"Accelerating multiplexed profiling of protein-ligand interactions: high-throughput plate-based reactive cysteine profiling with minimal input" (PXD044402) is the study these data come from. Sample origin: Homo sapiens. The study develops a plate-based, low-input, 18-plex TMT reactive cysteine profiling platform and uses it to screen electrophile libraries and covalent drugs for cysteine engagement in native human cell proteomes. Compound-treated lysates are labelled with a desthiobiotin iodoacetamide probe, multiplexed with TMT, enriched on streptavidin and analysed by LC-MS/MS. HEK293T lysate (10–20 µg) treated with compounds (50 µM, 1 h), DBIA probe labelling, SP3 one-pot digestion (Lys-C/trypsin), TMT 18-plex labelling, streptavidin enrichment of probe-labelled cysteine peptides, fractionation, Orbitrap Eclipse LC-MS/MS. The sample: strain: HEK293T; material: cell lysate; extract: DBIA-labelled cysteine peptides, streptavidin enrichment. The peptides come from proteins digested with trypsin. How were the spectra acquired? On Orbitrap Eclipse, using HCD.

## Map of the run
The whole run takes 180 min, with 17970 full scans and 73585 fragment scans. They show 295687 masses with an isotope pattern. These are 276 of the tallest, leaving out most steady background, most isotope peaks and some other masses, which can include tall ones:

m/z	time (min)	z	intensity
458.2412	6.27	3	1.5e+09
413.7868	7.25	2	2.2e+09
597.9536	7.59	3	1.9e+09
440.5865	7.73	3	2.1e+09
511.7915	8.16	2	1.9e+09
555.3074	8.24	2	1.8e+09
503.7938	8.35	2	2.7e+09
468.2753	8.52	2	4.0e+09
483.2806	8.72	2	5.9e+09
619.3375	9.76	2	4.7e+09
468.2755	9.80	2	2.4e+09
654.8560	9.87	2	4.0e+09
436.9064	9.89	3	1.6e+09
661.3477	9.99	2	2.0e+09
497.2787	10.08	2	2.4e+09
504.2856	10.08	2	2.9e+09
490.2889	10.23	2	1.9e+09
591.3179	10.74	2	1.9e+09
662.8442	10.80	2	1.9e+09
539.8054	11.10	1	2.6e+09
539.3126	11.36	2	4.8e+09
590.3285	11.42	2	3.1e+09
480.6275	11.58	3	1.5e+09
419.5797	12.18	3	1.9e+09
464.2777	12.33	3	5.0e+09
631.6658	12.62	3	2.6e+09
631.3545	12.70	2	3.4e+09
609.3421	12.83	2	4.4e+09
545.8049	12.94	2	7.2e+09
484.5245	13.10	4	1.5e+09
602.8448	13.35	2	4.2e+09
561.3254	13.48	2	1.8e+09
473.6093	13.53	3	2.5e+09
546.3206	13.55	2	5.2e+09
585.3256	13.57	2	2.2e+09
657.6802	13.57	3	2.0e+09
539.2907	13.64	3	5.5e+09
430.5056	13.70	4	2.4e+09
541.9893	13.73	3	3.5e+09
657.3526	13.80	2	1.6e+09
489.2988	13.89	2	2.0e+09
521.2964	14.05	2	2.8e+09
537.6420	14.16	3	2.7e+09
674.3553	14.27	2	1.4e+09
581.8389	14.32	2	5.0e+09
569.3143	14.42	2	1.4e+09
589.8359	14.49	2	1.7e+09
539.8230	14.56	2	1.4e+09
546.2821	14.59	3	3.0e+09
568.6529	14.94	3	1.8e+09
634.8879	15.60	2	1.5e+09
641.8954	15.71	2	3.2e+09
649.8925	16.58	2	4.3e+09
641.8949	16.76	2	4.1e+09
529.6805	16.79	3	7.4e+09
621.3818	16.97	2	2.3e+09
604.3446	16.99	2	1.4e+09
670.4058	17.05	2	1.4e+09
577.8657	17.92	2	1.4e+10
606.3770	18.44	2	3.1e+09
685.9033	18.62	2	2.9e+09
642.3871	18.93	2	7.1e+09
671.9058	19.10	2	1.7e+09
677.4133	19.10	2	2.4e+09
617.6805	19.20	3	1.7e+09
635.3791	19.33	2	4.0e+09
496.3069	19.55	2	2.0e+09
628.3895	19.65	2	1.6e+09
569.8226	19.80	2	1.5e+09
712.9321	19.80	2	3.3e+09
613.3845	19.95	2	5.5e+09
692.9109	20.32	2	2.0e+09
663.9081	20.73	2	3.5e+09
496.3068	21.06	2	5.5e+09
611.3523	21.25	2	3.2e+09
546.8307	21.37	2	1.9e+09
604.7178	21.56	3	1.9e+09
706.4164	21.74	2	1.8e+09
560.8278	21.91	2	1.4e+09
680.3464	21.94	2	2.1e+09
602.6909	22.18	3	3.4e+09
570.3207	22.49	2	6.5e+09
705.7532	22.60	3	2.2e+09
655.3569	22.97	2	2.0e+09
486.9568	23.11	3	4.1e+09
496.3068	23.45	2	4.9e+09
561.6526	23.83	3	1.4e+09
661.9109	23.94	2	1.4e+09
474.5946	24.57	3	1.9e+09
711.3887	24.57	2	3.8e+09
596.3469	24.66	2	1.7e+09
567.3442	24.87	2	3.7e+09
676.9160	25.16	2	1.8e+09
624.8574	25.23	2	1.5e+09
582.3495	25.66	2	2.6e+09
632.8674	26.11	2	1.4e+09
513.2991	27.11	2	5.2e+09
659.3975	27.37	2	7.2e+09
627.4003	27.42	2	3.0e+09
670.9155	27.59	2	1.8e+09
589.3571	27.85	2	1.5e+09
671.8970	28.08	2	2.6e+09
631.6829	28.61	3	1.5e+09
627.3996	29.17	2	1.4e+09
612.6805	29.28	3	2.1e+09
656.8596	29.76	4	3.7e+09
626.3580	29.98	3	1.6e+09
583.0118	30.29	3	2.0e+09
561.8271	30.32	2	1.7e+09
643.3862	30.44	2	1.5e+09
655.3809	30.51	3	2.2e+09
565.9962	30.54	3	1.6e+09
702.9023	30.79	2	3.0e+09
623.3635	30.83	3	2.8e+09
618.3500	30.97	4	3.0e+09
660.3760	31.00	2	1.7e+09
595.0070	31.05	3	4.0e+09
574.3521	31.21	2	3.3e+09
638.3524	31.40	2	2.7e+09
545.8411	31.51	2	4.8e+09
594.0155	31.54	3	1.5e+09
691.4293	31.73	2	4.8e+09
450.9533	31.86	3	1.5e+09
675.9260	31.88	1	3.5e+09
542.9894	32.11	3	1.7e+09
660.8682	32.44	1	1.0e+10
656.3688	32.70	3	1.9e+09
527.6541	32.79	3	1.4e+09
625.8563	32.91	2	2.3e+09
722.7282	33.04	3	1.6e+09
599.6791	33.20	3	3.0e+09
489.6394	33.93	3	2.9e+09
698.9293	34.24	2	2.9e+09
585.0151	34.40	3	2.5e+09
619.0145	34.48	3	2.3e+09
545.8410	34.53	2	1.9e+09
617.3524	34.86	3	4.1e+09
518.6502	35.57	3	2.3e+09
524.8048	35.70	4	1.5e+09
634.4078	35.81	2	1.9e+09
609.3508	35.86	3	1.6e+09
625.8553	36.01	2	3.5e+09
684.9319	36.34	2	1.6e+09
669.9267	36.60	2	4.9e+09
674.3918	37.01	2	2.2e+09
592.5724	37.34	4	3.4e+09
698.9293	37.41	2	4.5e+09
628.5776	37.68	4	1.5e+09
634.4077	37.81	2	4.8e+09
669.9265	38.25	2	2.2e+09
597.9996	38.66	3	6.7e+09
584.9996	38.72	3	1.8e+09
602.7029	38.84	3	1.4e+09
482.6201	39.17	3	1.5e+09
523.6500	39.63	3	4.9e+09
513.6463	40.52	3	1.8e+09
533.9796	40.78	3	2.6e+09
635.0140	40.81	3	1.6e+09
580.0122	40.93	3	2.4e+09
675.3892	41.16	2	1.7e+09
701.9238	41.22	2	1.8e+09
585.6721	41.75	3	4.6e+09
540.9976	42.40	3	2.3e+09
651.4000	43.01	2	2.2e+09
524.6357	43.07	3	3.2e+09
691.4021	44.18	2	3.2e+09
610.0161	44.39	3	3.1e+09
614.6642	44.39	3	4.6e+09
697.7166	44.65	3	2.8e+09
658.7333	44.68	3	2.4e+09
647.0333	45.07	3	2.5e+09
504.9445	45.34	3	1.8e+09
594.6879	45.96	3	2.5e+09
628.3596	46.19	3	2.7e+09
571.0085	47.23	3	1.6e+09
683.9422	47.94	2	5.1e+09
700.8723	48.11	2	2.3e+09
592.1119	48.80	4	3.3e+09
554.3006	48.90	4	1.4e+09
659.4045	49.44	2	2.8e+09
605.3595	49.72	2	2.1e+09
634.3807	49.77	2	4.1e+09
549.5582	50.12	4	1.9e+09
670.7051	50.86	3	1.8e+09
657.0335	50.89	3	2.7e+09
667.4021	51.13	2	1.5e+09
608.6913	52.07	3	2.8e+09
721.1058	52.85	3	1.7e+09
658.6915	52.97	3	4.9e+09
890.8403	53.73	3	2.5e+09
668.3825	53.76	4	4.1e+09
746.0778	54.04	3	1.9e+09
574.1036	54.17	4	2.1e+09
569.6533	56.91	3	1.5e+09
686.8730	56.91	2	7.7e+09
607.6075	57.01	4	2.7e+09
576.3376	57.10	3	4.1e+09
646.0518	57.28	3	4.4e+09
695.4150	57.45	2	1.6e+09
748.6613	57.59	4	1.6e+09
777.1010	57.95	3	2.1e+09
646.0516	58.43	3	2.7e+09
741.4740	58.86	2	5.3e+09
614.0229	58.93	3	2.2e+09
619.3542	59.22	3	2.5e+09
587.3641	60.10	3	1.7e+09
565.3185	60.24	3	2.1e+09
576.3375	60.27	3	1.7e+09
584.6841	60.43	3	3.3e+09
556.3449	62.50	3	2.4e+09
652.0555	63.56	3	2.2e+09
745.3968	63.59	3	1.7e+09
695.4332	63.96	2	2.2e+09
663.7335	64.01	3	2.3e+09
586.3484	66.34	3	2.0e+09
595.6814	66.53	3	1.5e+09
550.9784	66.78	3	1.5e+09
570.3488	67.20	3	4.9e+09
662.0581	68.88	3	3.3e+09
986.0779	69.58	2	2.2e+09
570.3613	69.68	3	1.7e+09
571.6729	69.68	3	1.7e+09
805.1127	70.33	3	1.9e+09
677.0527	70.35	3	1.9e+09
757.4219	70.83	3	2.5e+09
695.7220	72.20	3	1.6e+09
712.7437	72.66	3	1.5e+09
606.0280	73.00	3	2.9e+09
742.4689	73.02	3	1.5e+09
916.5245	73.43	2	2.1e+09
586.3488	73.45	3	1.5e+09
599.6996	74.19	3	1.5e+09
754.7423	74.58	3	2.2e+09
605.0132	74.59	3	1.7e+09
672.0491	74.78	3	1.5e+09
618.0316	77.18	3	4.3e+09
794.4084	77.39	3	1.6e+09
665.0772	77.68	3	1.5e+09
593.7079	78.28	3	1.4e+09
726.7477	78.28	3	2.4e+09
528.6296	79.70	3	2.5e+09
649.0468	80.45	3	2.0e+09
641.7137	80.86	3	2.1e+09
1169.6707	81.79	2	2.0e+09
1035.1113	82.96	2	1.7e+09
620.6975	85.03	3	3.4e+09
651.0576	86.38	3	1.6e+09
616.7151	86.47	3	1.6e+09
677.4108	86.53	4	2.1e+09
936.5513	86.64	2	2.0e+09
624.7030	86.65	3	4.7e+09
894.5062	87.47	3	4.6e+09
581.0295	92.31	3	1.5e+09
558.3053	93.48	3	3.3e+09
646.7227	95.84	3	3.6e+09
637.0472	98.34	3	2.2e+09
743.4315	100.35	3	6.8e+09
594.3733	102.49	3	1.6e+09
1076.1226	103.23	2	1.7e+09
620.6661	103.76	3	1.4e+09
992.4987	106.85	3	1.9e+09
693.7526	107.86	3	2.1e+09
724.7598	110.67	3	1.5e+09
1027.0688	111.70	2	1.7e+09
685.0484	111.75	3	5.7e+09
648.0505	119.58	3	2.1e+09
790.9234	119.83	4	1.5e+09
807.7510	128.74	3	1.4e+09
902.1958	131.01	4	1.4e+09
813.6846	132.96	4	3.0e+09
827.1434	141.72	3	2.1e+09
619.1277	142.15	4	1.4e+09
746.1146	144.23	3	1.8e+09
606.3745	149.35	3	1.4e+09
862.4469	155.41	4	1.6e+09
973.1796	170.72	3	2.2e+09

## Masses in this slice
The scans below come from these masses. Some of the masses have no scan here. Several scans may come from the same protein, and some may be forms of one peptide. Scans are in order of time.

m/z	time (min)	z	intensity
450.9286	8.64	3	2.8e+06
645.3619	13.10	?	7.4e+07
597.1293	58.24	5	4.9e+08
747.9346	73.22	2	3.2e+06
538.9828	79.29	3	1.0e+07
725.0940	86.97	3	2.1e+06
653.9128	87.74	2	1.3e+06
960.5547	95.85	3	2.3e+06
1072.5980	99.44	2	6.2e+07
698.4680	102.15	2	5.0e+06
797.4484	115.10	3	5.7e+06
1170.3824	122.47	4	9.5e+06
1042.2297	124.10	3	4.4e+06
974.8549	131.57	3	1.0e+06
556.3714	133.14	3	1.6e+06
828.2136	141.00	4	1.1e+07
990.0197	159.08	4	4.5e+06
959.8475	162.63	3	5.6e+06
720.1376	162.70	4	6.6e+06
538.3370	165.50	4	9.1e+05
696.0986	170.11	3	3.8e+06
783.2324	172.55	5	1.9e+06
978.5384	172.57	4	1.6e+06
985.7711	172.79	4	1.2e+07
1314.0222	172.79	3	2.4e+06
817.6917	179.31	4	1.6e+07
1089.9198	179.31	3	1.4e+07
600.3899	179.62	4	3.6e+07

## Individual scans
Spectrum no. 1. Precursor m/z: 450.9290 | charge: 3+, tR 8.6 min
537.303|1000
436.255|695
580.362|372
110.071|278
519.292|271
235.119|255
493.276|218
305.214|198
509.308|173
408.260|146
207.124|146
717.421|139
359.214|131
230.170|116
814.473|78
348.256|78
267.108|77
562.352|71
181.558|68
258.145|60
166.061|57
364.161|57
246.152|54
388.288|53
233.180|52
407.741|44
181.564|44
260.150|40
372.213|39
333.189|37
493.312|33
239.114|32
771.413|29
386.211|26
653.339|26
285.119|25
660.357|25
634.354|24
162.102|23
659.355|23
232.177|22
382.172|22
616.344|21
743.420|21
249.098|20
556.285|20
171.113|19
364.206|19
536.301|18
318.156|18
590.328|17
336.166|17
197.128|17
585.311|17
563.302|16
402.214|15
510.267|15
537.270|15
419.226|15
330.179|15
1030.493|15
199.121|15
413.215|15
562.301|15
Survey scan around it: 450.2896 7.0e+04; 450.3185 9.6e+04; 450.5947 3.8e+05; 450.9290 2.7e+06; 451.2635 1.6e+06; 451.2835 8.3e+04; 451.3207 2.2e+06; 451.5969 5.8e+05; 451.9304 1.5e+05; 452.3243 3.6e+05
Ions assigned: 537.303 is y5 | 634.354 is y6 | 717.421 is b4 | 814.473 is b5 | 305.214 is intact tag
Shortlist:
1) [+304.2071]-VSPEPPPAPR	tentative, 60%
2) other	tentative, 40%

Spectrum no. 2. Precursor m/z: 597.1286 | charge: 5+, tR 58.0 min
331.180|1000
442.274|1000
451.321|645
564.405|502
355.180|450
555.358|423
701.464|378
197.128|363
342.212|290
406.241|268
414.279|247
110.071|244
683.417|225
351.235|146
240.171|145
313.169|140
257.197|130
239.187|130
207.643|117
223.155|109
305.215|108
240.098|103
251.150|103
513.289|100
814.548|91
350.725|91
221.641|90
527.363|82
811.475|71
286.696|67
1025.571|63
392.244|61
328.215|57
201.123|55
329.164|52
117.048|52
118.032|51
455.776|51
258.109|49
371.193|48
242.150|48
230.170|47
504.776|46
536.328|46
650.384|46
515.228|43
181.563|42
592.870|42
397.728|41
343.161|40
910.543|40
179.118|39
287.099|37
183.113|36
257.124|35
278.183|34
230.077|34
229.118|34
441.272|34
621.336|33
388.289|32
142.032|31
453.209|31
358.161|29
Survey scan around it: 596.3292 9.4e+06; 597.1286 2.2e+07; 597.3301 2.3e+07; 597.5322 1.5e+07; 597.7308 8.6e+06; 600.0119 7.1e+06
Ions assigned: none made
Shortlist: not identified

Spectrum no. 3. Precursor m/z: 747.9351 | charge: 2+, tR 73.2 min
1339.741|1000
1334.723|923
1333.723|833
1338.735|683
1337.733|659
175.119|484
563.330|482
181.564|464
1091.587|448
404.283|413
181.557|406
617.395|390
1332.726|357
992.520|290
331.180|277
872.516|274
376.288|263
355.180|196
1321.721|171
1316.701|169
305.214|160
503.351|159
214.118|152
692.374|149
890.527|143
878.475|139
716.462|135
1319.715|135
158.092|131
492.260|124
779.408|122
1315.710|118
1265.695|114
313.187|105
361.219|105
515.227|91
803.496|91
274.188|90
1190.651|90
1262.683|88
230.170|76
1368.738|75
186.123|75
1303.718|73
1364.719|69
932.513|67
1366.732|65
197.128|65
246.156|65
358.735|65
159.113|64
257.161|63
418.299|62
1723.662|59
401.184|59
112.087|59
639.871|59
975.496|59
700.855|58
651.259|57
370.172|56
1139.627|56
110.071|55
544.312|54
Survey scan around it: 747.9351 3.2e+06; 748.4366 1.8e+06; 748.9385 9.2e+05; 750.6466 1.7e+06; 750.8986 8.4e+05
Ions assigned: 175.119 is y1 | 274.188 is y2 | 361.219 is y3 | 492.260 is y4 | 692.374 is y6 | 779.408 is y7 | 878.475 is y8 | 992.520 is y9 | 1091.587 is y10 | 404.283 is b1 | 503.351 is b2 | 617.395 is b3 | 716.462 is b4 | 803.496 is b5 | 890.527 is b6 | 158.092 is y1-17 | 257.161 is y2-17 | 975.496 is y9-17 | 872.516 is b6-18 | 1303.718 is b10-17 | 376.288 is a1 | 313.187 is internal VNV | 112.087 is immonium R-17 | 305.214 is intact tag
Shortlist:
1) [+304.2071]-VVNVSSIMSVR	firm, 99%

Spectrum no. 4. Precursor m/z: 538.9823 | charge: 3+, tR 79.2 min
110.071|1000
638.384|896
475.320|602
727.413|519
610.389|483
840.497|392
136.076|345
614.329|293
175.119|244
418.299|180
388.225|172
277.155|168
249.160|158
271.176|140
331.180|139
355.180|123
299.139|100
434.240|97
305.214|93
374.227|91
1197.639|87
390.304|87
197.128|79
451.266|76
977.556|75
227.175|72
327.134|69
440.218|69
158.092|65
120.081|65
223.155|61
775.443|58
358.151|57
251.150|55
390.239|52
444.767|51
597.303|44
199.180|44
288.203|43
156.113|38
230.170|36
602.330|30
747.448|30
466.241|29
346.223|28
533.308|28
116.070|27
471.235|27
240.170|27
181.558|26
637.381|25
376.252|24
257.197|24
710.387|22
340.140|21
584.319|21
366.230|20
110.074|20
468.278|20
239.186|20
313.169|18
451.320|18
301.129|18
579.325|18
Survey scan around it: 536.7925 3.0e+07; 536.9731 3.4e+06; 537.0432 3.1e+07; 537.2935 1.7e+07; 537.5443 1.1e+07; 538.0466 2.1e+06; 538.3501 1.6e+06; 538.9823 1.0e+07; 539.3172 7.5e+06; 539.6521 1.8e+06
Ions assigned: 175.119 is y1 | 288.203 is y2 | 451.266 is y3 | 614.329 is y4 | 727.413 is y5 | 840.497 is y6 | 977.556 is y7 | 1197.639 is y9 | 418.299 is b1 | 475.320 is b2 | 638.384 is b3 | 775.443 is b4 | 388.225 is b4^2 | 444.767 is b5^2 | 158.092 is y1-17 | 271.176 is y2-17 | 434.240 is y3-17 | 597.303 is y4-17 | 710.387 is y5-17 | 390.304 is a1 | 610.389 is a3 | 747.448 is a4 | 533.308 is precursor-17^3 | 199.180 is internal LL-28 | 223.155 is internal HL-28 | 227.175 is internal LL | 249.160 is internal LY-28 | 251.150 is internal HL | 277.155 is internal LY | 299.139 is internal YY-28 | 301.129 is internal YH | 327.134 is internal YY | 358.151 is internal GYH | 390.239 is internal LLY | 440.218 is internal LYY | 471.235 is internal GYHL | 110.071 is immonium H | 136.076 is immonium Y | 305.214 is intact tag
Shortlist:
1) [+304.2071]-IGYHLLYYLR	firm, 99%

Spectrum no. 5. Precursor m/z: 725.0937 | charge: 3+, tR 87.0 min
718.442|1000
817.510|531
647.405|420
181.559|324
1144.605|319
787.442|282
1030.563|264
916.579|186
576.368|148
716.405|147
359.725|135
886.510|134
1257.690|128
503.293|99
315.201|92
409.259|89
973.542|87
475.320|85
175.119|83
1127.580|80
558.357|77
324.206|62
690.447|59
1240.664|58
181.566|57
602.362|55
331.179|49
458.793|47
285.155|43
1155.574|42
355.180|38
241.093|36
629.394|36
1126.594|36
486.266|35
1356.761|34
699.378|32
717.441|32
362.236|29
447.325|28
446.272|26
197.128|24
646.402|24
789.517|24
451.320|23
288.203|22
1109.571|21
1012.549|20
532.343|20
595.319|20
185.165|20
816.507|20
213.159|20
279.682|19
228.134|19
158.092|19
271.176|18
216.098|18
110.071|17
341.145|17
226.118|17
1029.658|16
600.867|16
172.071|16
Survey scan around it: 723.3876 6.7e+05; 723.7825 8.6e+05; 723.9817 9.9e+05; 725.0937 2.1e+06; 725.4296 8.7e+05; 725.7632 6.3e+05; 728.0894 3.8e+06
Ions assigned: 175.119 is y1 | 288.203 is y2 | 446.272 is y4 | 503.293 is y5 | 602.362 is y6 | 716.405 is y7 | 787.442 is y8 | 886.510 is y9 | 973.542 is y10 | 1030.563 is y11 | 1144.605 is y12 | 1257.690 is y13 | 1356.761 is y14 | 362.236 is b1 | 475.320 is b2 | 576.368 is b3 | 647.405 is b4 | 718.442 is b5 | 817.510 is b6 | 916.579 is b7 | 1029.658 is b8 | 158.092 is y1-17 | 271.176 is y2-17 | 486.266 is y5-17 | 699.378 is y7-17 | 1012.549 is y11-18 | 1126.594 is y12-18 | 1127.580 is y12-17 | 1240.664 is y13-17 | 558.357 is b3-18 | 629.394 is b4-18 | 447.325 is a2 | 690.447 is a5 | 789.517 is a6 | 172.071 is internal NG | 185.165 is internal VI-28 | 213.159 is internal VI | 216.098 is internal GGT | 228.134 is internal IN | 285.155 is internal ING
Shortlist:
1) [+304.2071]-GITAAVVINGSVANVGGTLR	firm, 99%

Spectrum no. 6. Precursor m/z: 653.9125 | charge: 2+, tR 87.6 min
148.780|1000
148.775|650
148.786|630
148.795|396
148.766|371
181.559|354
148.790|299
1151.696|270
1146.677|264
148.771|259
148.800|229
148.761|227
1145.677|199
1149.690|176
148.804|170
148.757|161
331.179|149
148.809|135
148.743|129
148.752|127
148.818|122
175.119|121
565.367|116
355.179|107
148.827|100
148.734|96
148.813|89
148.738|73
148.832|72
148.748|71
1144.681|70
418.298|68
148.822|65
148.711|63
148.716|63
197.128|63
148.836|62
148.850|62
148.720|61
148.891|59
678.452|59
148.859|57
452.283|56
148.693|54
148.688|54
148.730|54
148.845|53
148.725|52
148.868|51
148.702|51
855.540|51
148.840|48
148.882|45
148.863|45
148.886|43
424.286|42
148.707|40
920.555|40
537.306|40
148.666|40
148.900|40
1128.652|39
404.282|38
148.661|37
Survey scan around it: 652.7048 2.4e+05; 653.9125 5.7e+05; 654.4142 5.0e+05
Ions assigned: 175.119 is y1 | 855.540 is y7 | 452.283 is b1 | 565.367 is b2 | 678.452 is b3 | 920.555 is b5 | 424.286 is a1
Shortlist:
1) [+304.2071]-FLIQNVLR	good, 85%
2) other	speculative, 15%

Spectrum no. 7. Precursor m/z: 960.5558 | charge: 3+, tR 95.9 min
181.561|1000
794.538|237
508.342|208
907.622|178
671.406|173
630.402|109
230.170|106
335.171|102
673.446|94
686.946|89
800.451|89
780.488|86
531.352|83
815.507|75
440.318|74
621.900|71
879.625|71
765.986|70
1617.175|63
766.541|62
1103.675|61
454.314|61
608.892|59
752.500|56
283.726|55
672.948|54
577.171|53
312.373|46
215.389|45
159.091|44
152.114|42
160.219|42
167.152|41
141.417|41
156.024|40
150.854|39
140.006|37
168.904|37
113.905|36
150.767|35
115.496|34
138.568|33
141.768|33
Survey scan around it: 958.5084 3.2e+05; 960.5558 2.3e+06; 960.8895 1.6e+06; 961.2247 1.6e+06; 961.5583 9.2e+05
Ions assigned: 508.342 is y2 | 671.406 is y3 | 800.451 is y4 | 794.538 is b2 | 907.622 is b3 | 454.314 is b3^2 | 531.352 is b5^2 | 630.402 is b7^2 | 686.946 is b8^2 | 815.507 is b10^2 | 766.541 is a2 | 879.625 is a3 | 159.091 is immonium W
Shortlist:
1) [+304.2071]-GK[+304.2071]LPGPTLWASYSLEYGK[+304.2071]	firm, 99%

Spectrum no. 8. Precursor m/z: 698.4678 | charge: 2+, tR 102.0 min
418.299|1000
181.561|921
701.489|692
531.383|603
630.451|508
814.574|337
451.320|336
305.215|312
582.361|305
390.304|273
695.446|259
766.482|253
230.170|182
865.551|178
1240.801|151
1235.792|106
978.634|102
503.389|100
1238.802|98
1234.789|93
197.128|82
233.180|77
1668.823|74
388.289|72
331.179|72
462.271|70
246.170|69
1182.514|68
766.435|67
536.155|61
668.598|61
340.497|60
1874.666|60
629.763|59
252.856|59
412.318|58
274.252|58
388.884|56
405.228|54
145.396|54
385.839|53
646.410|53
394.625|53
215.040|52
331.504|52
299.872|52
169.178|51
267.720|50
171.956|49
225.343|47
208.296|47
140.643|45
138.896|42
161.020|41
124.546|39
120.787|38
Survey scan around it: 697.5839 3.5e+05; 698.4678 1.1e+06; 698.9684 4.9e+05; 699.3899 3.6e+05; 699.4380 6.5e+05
Ions assigned: 451.320 is y1 | 582.361 is y2 | 695.446 is y3 | 766.482 is y4 | 865.551 is y5 | 978.634 is y6 | 418.299 is b1 | 531.383 is b2 | 630.451 is b3 | 701.489 is b4 | 814.574 is b5 | 390.304 is a1 | 503.389 is a2 | 305.215 is intact tag
Shortlist:
1) [+304.2071]-LIVALMK[+304.2071]	good, 95%
2) [+304.2071]-ILVAIMK[+304.2071]	speculative, 5%
The sequence fits with Ile and with Leu.

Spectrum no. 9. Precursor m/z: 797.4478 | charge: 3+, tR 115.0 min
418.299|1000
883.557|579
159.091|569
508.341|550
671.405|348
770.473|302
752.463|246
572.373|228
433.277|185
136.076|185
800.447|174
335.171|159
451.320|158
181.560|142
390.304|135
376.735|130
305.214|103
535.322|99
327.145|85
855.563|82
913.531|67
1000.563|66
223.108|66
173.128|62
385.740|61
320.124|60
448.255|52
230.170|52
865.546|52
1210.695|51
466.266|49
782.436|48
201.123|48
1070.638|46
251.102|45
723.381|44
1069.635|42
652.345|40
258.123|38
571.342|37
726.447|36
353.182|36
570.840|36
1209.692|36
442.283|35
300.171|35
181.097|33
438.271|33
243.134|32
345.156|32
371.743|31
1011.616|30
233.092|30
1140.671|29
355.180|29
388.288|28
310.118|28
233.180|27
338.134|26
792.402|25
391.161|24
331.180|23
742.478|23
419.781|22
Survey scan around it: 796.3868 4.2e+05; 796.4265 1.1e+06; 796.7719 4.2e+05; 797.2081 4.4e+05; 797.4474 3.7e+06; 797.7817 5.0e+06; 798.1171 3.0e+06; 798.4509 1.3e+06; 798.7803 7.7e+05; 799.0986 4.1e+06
Relative to scan 7, the neutral mass is about 489.32 Da lighter. Recurring here: scan 7's y2, y3 and y4. Shifted by that mass: that scan's b3 to 418.299 (b1 here).
Ions assigned: 451.320 is y1 | 508.341 is y2 | 671.405 is y3 | 800.447 is y4 | 913.531 is y5 | 1000.563 is y6 | 418.299 is b1 | 572.373 is b3 | 770.473 is b5 | 883.557 is b6 | 1069.635 is b7 | 1140.671 is b8 | 782.436 is y4-18 | 652.345 is y9-18^2 | 752.463 is b5-18 | 865.546 is b6-18 | 1209.692 is b9-18 | 390.304 is a1 | 742.478 is a5 | 855.563 is a6 | 173.128 is internal SL-28 | 201.123 is internal SL | 223.108 is internal SY-28 | 233.092 is internal SY-18 | 243.134 is internal LE | 251.102 is internal SY | 258.123 is internal WA | 300.171 is internal LW | 320.124 is internal SYS-18 | 327.145 is internal WAS-18 | 338.134 is internal SYS | 345.156 is internal WAS | 353.182 is internal PGPT | 466.266 is internal PGPTL | 136.076 is immonium Y | 159.091 is immonium W | 305.214 is intact tag | 1070.638 is b7 M+1 | 1210.695 is b9-18 M+1
Shortlist:
1) [+304.2071]-LPGPTLWASYSLEYGK[+304.2071]	firm, 99%

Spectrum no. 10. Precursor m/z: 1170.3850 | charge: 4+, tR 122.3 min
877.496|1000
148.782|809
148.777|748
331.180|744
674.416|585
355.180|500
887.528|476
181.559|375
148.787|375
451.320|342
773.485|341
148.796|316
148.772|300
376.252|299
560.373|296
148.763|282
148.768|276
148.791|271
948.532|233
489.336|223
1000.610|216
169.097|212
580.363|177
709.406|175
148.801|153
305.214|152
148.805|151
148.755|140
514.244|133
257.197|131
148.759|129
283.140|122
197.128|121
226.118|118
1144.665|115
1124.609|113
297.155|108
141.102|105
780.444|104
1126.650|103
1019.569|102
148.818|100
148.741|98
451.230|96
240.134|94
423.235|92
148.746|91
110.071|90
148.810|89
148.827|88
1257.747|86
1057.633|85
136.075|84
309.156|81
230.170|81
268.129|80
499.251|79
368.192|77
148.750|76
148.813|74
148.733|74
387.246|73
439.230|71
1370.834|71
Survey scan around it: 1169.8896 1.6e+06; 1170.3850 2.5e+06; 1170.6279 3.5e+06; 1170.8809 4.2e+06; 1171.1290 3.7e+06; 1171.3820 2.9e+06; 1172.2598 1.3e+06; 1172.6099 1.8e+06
Ions assigned: none made
Shortlist: no confident match

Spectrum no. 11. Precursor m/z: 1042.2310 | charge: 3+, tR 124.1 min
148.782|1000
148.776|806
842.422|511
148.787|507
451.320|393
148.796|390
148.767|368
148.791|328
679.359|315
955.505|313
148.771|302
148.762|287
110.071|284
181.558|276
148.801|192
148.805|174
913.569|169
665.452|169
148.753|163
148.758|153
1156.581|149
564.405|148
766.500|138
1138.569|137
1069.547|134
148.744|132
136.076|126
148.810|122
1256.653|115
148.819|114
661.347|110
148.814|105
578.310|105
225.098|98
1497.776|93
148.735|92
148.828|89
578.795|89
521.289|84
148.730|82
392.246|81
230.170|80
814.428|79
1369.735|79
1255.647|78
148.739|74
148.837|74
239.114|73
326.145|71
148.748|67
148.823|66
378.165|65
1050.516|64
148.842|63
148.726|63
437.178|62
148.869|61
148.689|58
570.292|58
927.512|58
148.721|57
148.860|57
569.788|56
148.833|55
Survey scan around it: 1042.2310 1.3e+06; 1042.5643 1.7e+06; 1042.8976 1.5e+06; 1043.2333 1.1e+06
Ions assigned: 451.320 is y1 | 564.405 is y2 | 665.452 is y3 | 766.500 is y4 | 913.569 is y5 | 392.246 is b1 | 521.289 is b2 | 578.310 is b3 | 679.359 is b4 | 842.422 is b5 | 955.505 is b6 | 1069.547 is b7 | 1156.581 is b8 | 1255.647 is b9 | 1497.776 is b11 | 661.347 is b4-18 | 1138.569 is b8-18 | 814.428 is a5 | 927.512 is a6 | 326.145 is internal SHT | 378.165 is internal TEF | 110.071 is immonium H | 136.076 is immonium Y | 1256.653 is b9 M+1
Shortlist:
1) [+304.2071]-SEGTYLNSVIESHTEFIFTTIK[+304.2071]	firm, 99%

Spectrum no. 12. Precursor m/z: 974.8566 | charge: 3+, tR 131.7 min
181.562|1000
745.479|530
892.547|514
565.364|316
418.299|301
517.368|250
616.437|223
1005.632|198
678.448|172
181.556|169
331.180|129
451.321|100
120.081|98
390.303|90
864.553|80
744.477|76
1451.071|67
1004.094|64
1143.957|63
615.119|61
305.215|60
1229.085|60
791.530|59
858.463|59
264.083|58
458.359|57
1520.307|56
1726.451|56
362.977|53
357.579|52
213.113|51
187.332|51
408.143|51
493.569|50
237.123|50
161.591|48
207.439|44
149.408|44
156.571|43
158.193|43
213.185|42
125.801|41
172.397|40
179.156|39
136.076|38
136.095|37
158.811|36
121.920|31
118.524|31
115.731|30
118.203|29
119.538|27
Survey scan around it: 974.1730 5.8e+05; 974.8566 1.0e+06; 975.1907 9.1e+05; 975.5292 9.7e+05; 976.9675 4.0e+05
Ions assigned: 451.321 is y1 | 565.364 is y2 | 678.448 is y3 | 791.530 is y4 | 418.299 is b1 | 517.368 is b2 | 616.437 is b3 | 745.479 is b4 | 892.547 is b5 | 1005.632 is b6 | 390.303 is a1 | 864.553 is a5 | 408.143 is internal YED | 120.081 is immonium F | 136.076 is immonium Y | 305.215 is intact tag
Shortlist:
1) [+304.2071]-IVVEFLQSNSDSTYEDLINK[+304.2071]	firm, 99%

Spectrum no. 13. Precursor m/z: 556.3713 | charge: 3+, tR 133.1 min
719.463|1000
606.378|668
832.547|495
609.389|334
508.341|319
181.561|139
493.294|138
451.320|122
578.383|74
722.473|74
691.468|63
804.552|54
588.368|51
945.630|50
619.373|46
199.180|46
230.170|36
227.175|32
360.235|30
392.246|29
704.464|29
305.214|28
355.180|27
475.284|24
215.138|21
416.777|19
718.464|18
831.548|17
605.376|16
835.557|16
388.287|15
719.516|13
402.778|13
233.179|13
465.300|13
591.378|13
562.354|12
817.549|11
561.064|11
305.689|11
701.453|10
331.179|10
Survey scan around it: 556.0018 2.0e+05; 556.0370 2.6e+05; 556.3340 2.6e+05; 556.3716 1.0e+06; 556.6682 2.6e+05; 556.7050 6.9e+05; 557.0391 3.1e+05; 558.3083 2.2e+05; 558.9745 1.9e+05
Ions assigned: 451.320 is y1 | 508.341 is y2 | 609.389 is y3 | 722.473 is y4 | 835.557 is y5 | 392.246 is b1 | 493.294 is b2 | 606.378 is b3 | 719.463 is b4 | 832.547 is b5 | 945.630 is b6 | 591.378 is y3-18 | 704.464 is y4-18 | 817.549 is y5-18 | 475.284 is b2-18 | 588.368 is b3-18 | 701.453 is b4-18 | 465.300 is a2 | 578.383 is a3 | 691.468 is a4 | 804.552 is a5 | 199.180 is internal LL-28 | 215.138 is internal TL | 227.175 is internal LL | 305.214 is intact tag
Shortlist:
1) [+304.2071]-STLLLLLTGK[+304.2071]	firm, 99%

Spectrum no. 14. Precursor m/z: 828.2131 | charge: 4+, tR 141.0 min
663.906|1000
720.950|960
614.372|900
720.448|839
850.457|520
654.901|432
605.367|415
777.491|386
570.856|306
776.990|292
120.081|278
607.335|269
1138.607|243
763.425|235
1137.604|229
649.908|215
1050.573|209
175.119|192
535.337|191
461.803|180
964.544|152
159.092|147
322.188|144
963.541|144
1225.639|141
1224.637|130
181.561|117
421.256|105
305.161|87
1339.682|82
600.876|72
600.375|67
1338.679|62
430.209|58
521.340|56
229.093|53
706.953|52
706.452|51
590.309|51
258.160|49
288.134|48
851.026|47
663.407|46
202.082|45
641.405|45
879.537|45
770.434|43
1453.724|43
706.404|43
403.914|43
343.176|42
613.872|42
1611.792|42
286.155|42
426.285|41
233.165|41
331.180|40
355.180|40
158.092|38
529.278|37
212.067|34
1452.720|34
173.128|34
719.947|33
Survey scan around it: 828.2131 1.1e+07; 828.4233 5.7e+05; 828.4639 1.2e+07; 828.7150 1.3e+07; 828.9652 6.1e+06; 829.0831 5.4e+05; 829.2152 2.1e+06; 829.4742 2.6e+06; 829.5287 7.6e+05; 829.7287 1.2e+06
Ions assigned: 175.119 is y1 | 322.188 is y2 | 421.256 is y3 | 607.335 is y4 | 706.404 is y5 | 763.425 is y6 | 850.457 is y7 | 963.541 is y8 | 1050.573 is y9 | 1137.604 is y10 | 1224.637 is y11 | 1338.679 is y12 | 1452.720 is y13 | 426.285 is b2^2 | 461.803 is b3^2 | 535.337 is b4^2 | 570.856 is b5^2 | 614.372 is b6^2 | 663.906 is b7^2 | 720.448 is b8^2 | 776.990 is b9^2 | 158.092 is y1-17 | 305.161 is y2-17 | 590.309 is y4-17 | 605.367 is b6-18^2 | 654.901 is b7-18^2 | 202.082 is internal NS | 229.093 is internal NN | 258.160 is internal VW-28 | 286.155 is internal VW | 343.176 is internal GVW | 430.209 is internal SGVW | 120.081 is immonium F | 159.092 is immonium W | 720.950 is b8^2 M+1 | 777.491 is b9^2 M+1 | 964.544 is y8 M+1 | 1138.607 is y10 M+1 | 1225.639 is y11 M+1 | 1339.682 is y12 M+1 | 1453.724 is y13 M+1
Shortlist:
1) [+304.2071]-K[+304.2071]NAFASVILFGTNNSSSISGVWVFR	firm, 99%

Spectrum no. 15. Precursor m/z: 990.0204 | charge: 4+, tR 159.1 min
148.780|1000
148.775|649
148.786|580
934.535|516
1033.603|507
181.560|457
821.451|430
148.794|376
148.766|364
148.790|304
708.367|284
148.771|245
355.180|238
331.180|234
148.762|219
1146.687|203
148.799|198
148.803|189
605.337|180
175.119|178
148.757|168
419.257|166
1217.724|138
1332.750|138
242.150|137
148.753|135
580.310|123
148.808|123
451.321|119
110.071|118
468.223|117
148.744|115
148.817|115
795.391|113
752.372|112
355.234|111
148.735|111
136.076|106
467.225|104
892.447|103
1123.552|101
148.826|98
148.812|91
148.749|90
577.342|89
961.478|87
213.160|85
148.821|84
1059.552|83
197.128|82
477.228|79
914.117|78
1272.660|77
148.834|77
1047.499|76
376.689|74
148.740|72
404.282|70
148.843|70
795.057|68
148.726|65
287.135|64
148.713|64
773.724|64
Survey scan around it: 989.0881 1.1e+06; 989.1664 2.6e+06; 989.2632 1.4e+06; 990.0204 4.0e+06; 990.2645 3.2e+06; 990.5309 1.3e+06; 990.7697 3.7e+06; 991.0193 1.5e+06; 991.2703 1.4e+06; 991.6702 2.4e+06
Ions assigned: 175.119 is y1 | 467.225 is y3 | 580.310 is y4 | 708.367 is y5 | 821.451 is y6 | 934.535 is y7 | 1033.603 is y8 | 1146.687 is y9 | 1217.724 is y10 | 1332.750 is y11 | 419.257 is b1 | 605.337 is b2 | 752.372 is b3 | 1123.552 is b7 | 892.447 is b13^2 | 795.057 is b18^3 | 287.135 is y2-17 | 1059.552 is b7-64 | 1272.660 is b9-64 | 577.342 is a2 | 355.234 is internal ILQ | 110.071 is immonium H | 136.076 is immonium Y | 795.391 is b18^3 M+1
Shortlist:
1) [+304.2071]-NWM[+15.9949]NSLGVNPHVNHLYADLQDALVILQLYER with an M+1 precursor	good, 90%

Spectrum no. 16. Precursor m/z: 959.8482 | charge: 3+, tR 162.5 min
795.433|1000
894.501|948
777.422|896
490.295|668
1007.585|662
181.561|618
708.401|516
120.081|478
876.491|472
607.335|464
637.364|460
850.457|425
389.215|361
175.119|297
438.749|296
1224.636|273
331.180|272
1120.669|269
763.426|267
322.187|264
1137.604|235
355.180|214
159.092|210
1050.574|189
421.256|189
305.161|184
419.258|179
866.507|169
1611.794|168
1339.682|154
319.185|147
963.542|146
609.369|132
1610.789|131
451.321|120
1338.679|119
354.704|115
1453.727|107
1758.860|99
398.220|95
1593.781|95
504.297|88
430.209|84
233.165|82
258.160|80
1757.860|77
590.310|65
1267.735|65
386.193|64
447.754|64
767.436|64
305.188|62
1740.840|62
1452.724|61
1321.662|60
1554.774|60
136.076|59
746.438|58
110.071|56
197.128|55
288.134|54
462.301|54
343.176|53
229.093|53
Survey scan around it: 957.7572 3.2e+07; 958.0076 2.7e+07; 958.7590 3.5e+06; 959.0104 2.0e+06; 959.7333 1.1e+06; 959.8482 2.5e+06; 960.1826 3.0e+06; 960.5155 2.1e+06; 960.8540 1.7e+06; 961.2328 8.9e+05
Compared with scan 14, the neutral mass is about 432.30 Da lighter. The peaks in common include that scan's y6, y7, y8, y9, y10, y11, y12 and y13.
Ions assigned: 175.119 is y1 | 322.187 is y2 | 421.256 is y3 | 607.335 is y4 | 763.426 is y6 | 850.457 is y7 | 963.542 is y8 | 1050.574 is y9 | 1137.604 is y10 | 1224.636 is y11 | 1338.679 is y12 | 1452.724 is y13 | 1610.789 is y15 | 1757.860 is y16 | 419.258 is b1 | 490.295 is b2 | 637.364 is b3 | 708.401 is b4 | 795.433 is b5 | 894.501 is b6 | 1007.585 is b7 | 1120.669 is b8 | 1267.735 is b9 | 305.161 is y2-17 | 590.310 is y4-17 | 1321.662 is y12-17 | 1740.840 is y16-17 | 777.422 is b5-18 | 876.491 is b6-18 | 462.301 is a2 | 609.369 is a3 | 767.436 is a5 | 866.507 is a6 | 229.093 is internal NN | 343.176 is internal GVW | 430.209 is internal SGVW | 120.081 is immonium F | 159.092 is immonium W | 1339.682 is y12 M+1 | 1453.727 is y13 M+1 | 1611.794 is y15 M+1 | 1758.860 is y16 M+1
Shortlist:
1) [+304.2071]-NAFASVILFGTNNSSSISGVWVFR	firm, 99%

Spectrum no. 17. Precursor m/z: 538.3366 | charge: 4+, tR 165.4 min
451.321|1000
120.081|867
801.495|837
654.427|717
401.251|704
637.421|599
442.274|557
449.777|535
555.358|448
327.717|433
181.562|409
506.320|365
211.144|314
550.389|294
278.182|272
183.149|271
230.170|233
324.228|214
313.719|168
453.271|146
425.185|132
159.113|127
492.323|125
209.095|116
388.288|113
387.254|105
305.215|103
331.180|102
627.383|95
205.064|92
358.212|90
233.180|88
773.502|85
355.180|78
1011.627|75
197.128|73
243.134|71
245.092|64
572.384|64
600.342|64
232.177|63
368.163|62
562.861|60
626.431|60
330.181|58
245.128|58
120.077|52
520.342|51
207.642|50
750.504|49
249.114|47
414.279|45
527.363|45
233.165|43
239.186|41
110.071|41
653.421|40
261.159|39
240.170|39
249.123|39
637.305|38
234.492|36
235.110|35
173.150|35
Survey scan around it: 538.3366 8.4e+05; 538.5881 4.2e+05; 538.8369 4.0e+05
Ions assigned: 451.321 is y1 | 550.389 is y2 | 637.421 is y3 | 750.504 is y4 | 442.274 is b1 | 555.358 is b2 | 278.182 is b2^2 | 654.427 is b3 | 327.717 is b3^2 | 801.495 is b4 | 401.251 is b4^2 | 449.777 is b5^2 | 1011.627 is b6 | 506.320 is b6^2 | 562.861 is b7^2 | 627.383 is b8^2 | 414.279 is a1 | 527.363 is a2 | 626.431 is a3 | 773.502 is a4 | 183.149 is internal PL-28 | 211.144 is internal PL | 233.165 is internal FL-28 | 243.134 is internal LE | 245.128 is internal FP | 261.159 is internal FL | 324.228 is internal PLL | 358.212 is internal FPL | 453.271 is internal PLLE | 600.342 is internal PLLEF | 110.071 is immonium H | 120.081 is immonium F | 305.215 is intact tag
Shortlist:
1) [+304.2071]-HLVFPLLEFLSVK[+304.2071]	firm, 99%

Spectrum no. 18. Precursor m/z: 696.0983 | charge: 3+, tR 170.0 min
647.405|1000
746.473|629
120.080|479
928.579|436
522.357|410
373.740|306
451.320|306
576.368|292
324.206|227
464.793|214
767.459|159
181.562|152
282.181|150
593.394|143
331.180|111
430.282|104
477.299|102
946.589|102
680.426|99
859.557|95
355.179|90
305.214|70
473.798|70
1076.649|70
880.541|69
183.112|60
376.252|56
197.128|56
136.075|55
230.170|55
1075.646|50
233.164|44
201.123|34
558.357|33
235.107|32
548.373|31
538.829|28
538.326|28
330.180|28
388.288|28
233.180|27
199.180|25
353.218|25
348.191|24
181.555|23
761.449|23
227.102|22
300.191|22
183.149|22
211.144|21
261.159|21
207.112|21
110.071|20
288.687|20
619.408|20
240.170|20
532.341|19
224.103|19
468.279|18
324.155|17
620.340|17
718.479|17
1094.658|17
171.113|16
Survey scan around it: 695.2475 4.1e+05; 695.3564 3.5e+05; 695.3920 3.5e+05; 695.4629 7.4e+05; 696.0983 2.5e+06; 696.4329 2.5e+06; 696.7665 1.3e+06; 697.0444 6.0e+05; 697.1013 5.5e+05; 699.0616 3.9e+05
Ions assigned: 451.320 is y1 | 522.357 is y2 | 593.394 is y3 | 680.426 is y4 | 767.459 is y5 | 880.541 is y6 | 376.252 is b1 | 477.299 is b2 | 576.368 is b3 | 647.405 is b4 | 746.473 is b5 | 859.557 is b6 | 946.589 is b7 | 288.687 is y3-17^2 | 558.357 is b3-18 | 928.579 is b7-18 | 1075.646 is b8-18 | 548.373 is a3 | 619.408 is a4 | 718.479 is a5 | 171.113 is internal VA | 183.112 is internal TV-18 | 201.123 is internal TV | 207.112 is internal SF-28 | 233.164 is internal FI-28 | 235.107 is internal SF | 261.159 is internal FI | 282.181 is internal VLS-18 | 300.191 is internal VLS | 330.180 is internal LSF-18 | 348.191 is internal LSF | 120.080 is immonium F | 305.214 is intact tag
Shortlist:
1) [+304.2071]-ATVAVLSFILSSAAK[+304.2071]	firm, 99%

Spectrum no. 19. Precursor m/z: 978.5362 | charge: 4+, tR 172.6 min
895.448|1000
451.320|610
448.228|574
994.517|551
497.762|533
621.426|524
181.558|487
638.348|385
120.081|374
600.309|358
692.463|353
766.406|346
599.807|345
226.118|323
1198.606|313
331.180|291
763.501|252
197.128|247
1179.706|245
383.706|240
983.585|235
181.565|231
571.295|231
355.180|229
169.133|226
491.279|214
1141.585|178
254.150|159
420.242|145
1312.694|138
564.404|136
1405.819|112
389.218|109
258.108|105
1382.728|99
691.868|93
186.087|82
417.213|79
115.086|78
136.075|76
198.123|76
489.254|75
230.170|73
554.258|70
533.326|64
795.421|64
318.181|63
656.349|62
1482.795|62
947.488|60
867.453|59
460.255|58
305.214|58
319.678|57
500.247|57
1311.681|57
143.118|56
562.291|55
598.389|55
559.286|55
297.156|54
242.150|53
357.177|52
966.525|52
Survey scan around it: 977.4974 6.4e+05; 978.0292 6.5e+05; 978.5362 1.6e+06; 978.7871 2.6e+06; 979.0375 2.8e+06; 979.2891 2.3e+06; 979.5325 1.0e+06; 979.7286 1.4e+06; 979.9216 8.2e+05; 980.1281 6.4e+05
Ions assigned: 451.320 is y1 | 564.404 is y2 | 621.426 is y3 | 692.463 is y4 | 763.501 is y5 | 983.585 is y7 | 1179.706 is y9 | 420.242 is b1 | 491.279 is b2 | 638.348 is b3 | 766.406 is b4 | 895.448 is b5 | 994.517 is b6 | 1141.585 is b7 | 1198.606 is b8 | 1311.681 is b9 | 1382.728 is b10 | 867.453 is a5 | 966.525 is a6 | 169.133 is internal PV-28 | 186.087 is internal GQ | 197.128 is internal PV | 198.123 is internal PQ-28 | 226.118 is internal PQ | 242.150 is internal GLA | 254.150 is internal PVG | 258.108 is internal QE | 297.156 is internal APQ | 318.181 is internal FGL | 357.177 is internal QEV | 389.218 is internal FGLA | 417.213 is internal PVGY | 559.286 is internal PVGYAA | 120.081 is immonium F | 136.075 is immonium Y | 305.214 is intact tag
Shortlist:
1) [+304.2071]-DAFQEVFGLAVVVGEAGQSNIAPQPVGYAAGLK[+304.2071]	firm, 99%

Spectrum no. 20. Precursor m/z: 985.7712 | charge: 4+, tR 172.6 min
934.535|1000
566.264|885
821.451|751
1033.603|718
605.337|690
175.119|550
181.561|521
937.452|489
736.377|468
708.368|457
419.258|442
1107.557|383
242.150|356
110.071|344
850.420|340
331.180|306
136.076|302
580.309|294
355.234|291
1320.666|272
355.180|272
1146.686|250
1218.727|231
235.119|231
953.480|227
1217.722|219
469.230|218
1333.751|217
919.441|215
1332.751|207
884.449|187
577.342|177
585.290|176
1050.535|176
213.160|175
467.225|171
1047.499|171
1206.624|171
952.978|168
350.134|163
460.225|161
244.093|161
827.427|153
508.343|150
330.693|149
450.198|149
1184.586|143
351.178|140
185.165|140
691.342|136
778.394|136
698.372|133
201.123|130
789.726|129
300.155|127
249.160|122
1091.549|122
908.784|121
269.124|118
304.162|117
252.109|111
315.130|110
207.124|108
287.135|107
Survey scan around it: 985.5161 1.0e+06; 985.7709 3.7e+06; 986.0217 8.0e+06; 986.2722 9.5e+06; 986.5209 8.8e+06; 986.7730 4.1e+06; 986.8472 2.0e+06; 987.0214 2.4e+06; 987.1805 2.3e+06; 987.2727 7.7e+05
Ions assigned: 175.119 is y1 | 304.162 is y2 | 467.225 is y3 | 580.309 is y4 | 708.368 is y5 | 821.451 is y6 | 934.535 is y7 | 1033.603 is y8 | 1146.686 is y9 | 1217.722 is y10 | 1332.751 is y11 | 419.258 is b1 | 605.337 is b2 | 736.377 is b3 | 850.420 is b4 | 937.452 is b5 | 1050.535 is b6 | 1107.557 is b7 | 1206.624 is b8 | 1320.666 is b9 | 827.427 is b12^2 | 884.449 is b13^2 | 952.978 is b14^2 | 789.726 is b18^3 | 287.135 is y2-17 | 450.198 is y3-17 | 691.342 is y5-17 | 919.441 is b5-18 | 577.342 is a2 | 185.165 is internal LV-28 | 201.123 is internal SL | 207.124 is internal PH-28 | 213.160 is internal LV | 235.119 is internal PH | 242.150 is internal LQ | 244.093 is internal QD | 252.109 is internal NH | 300.155 is internal ADL | 315.130 is internal QDA | 350.134 is internal YAD | 351.178 is internal HVN | 355.234 is internal ILQ | 585.290 is internal PHVNH | 698.372 is internal PHVNHL | 110.071 is immonium H | 136.076 is immonium Y | 953.480 is b14^2 M+1 | 1218.727 is y10 M+1 | 1333.751 is y11 M+1
Shortlist:
1) [+304.2071]-NWMNSLGVNPHVNHLYADLQDALVILQLYER	firm, 99%

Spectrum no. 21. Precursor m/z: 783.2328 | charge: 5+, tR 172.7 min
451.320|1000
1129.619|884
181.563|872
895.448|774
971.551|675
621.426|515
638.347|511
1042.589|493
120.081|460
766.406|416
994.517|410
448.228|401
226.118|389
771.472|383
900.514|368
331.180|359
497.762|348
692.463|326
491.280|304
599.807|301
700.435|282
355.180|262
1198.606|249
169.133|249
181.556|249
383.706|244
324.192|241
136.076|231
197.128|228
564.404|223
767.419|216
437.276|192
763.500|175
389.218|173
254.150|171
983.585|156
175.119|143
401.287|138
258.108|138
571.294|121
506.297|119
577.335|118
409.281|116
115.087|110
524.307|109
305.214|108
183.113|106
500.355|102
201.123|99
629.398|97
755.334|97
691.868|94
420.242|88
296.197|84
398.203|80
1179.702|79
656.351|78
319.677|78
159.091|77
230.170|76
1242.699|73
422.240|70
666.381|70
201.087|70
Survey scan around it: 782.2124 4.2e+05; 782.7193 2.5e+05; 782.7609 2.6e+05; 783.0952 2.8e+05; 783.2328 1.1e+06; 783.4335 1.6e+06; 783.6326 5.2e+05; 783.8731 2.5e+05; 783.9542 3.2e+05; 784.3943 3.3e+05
Ions assigned: 451.320 is y1 | 564.404 is y2 | 621.426 is y3 | 692.463 is y4 | 763.500 is y5 | 983.585 is y7 | 1179.702 is y9 | 420.242 is b1 | 491.280 is b2 | 638.347 is b3 | 766.406 is b4 | 895.448 is b5 | 994.517 is b6 | 1198.606 is b8 | 254.150 is internal PVG | 258.108 is internal GEA | 389.218 is internal FGLA | 422.240 is internal PQPV | 120.081 is immonium F | 136.076 is immonium Y | 305.214 is intact tag | 767.419 is b4 M+1
Shortlist:
1) [+304.2071]-DAFQEVFGLAVVVGEAGQSNIAPQPVGYAAGLK[+304.2071] with an M+1 precursor	good, 85%
2) other	speculative, 15%

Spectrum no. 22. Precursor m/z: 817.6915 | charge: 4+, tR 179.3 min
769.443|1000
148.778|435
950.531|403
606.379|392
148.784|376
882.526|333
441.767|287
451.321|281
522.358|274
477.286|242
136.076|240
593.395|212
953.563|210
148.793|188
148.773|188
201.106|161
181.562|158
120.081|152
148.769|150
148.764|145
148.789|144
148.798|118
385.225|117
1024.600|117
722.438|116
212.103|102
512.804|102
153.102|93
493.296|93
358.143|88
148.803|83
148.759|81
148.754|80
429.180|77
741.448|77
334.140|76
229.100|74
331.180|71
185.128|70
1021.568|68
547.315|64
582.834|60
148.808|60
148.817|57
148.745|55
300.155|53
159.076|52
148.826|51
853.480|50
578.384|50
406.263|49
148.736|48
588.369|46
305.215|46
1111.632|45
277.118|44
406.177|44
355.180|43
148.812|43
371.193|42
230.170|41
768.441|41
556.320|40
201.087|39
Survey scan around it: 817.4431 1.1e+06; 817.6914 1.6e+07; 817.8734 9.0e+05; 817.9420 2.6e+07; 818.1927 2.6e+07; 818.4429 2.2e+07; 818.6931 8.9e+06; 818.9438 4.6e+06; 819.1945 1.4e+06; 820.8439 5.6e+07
Ions assigned: 451.321 is y1 | 522.358 is y2 | 593.395 is y3 | 722.438 is y4 | 853.480 is y5 | 950.531 is y6 | 1021.568 is y7 | 406.263 is b1 | 493.296 is b2 | 606.379 is b3 | 769.443 is b4 | 882.526 is b5 | 953.563 is b6 | 1024.600 is b7 | 1111.632 is b8 | 588.369 is b3-18 | 578.384 is a3 | 741.448 is a4 | 159.076 is internal AS | 185.128 is internal LA | 201.087 is internal AE | 201.106 is internal PM-28 | 229.100 is internal PM | 277.118 is internal EF | 300.155 is internal ADI | 334.140 is internal FAD | 358.143 is internal PME | 371.193 is internal ADIA | 429.180 is internal APME | 120.081 is immonium F | 136.076 is immonium Y | 305.215 is intact tag
Shortlist:
1) [+304.2071]-TSLYLAASASAEFFADIALAPMEAAK[+304.2071]	firm, 99%

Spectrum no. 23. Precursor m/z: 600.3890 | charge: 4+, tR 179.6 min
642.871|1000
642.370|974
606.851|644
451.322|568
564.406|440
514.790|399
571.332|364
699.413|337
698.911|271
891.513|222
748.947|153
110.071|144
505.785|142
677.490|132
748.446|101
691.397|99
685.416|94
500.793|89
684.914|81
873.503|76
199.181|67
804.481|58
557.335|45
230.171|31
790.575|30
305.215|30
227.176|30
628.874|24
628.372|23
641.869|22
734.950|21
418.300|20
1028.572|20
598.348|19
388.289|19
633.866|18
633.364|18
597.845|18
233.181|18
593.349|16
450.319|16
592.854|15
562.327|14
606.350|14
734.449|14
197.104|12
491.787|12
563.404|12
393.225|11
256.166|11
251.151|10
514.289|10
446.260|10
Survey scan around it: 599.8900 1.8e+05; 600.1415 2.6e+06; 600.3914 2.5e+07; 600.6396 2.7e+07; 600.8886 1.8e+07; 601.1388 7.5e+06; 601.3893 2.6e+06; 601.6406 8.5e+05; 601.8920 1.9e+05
Ions assigned: 451.322 is y1 | 564.406 is y2 | 677.490 is y3 | 790.575 is y4 | 418.300 is b1 | 691.397 is b4 | 804.481 is b5 | 891.513 is b6 | 1028.572 is b7 | 514.790 is b7^2 | 571.332 is b8^2 | 606.851 is b9^2 | 642.370 is b10^2 | 698.911 is b11^2 | 748.446 is b12^2 | 873.503 is b6-18 | 505.785 is b7-18^2 | 562.327 is b8-18^2 | 597.845 is b9-18^2 | 633.364 is b10-18^2 | 199.181 is internal IL-28 | 227.176 is internal IL | 251.151 is internal HL | 256.166 is internal LAA | 393.225 is internal HLAA | 110.071 is immonium H | 305.215 is intact tag | 598.348 is b9-18^2 M+1 | 633.866 is b10-18^2 M+1 | 642.871 is b10^2 M+1 | 699.413 is b11^2 M+1 | 748.947 is b12^2 M+1
Shortlist:
1) [+304.2071]-LTGDLSHLAAIVILLLK[+304.2071]	firm, 99%

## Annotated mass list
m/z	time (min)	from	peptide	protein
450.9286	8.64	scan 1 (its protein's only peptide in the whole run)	[+304.2071]-VSPEPPPAPR (uncertain)	CACNG6, if the peptide is right (rests on one peptide)
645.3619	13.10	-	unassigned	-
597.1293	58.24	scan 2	unassigned	-
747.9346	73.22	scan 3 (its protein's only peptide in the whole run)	[+304.2071]-VVNVSSIMSVR	CBR1 (rests on one peptide)
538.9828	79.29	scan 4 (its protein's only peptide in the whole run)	[+304.2071]-IGYHLLYYLR	INTS3 (rests on one peptide)
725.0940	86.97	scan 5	[+304.2071]-GITAAVVINGSVANVGGTLR	ACOT1
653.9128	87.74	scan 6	[+304.2071]-FLIQNVLR	IARS1
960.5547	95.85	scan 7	[+304.2071]-GK[+304.2071]LPGPTLWASYSLEYGK[+304.2071]	APRT
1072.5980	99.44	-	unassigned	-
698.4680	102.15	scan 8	[+304.2071]-LIVALMK[+304.2071]	ANXA5 (or a close relative)
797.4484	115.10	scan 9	[+304.2071]-LPGPTLWASYSLEYGK[+304.2071]	APRT
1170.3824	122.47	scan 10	unassigned	-
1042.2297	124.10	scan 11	[+304.2071]-SEGTYLNSVIESHTEFIFTTIK[+304.2071]	IARS1
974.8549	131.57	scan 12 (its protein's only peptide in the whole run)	[+304.2071]-IVVEFLQSNSDSTYEDLINK[+304.2071]	DNMT1 (rests on one peptide)
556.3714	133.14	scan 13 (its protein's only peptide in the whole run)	[+304.2071]-STLLLLLTGK[+304.2071]	ABCF1 (rests on one peptide)
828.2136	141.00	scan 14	[+304.2071]-K[+304.2071]NAFASVILFGTNNSSSISGVWVFR	EEF1G
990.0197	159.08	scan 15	[+304.2071]-NWM[+15.9949]NSLGVNPHVNHLYADLQDALVILQLYER with an M+1 precursor	PLS3
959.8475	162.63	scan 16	[+304.2071]-NAFASVILFGTNNSSSISGVWVFR	EEF1G
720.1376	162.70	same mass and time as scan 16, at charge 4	[+304.2071]-NAFASVILFGTNNSSSISGVWVFR	EEF1G
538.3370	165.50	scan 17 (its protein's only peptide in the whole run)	[+304.2071]-HLVFPLLEFLSVK[+304.2071]	EIF3E (rests on one peptide)
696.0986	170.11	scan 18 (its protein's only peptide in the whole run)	[+304.2071]-ATVAVLSFILSSAAK[+304.2071]	COMMD4 (rests on one peptide)
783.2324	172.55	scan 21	[+304.2071]-DAFQEVFGLAVVVGEAGQSNIAPQPVGYAAGLK[+304.2071] with an M+1 precursor	PRRC1
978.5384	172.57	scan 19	[+304.2071]-DAFQEVFGLAVVVGEAGQSNIAPQPVGYAAGLK[+304.2071]	PRRC1
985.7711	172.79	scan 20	[+304.2071]-NWMNSLGVNPHVNHLYADLQDALVILQLYER	PLS3
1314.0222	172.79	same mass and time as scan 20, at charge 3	[+304.2071]-NWMNSLGVNPHVNHLYADLQDALVILQLYER	PLS3
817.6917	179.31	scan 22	[+304.2071]-TSLYLAASASAEFFADIALAPMEAAK[+304.2071]	SLC25A3 (or a close relative)
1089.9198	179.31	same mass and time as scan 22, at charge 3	[+304.2071]-TSLYLAASASAEFFADIALAPMEAAK[+304.2071]	SLC25A3 (or a close relative)
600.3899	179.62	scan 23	[+304.2071]-LTGDLSHLAAIVILLLK[+304.2071]	KDELR2

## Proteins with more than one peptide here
- Scans 6 and 11: 2 peptides of Isoleucine--tRNA ligase, cytoplasmic (IARS1, P41252). These scans cover residues 662-669 and 1017-1038 of its 1262 residues.
- Scans 7 and 9: 2 peptides of Adenine phosphoribosyltransferase (APRT, P07741). These scans cover residues 90-107 of its 180 residues.
- Scans 14 and 16: 2 peptides of Elongation factor 1-gamma (EEF1G, P26641). These scans cover residues 354-378 of its 437 residues.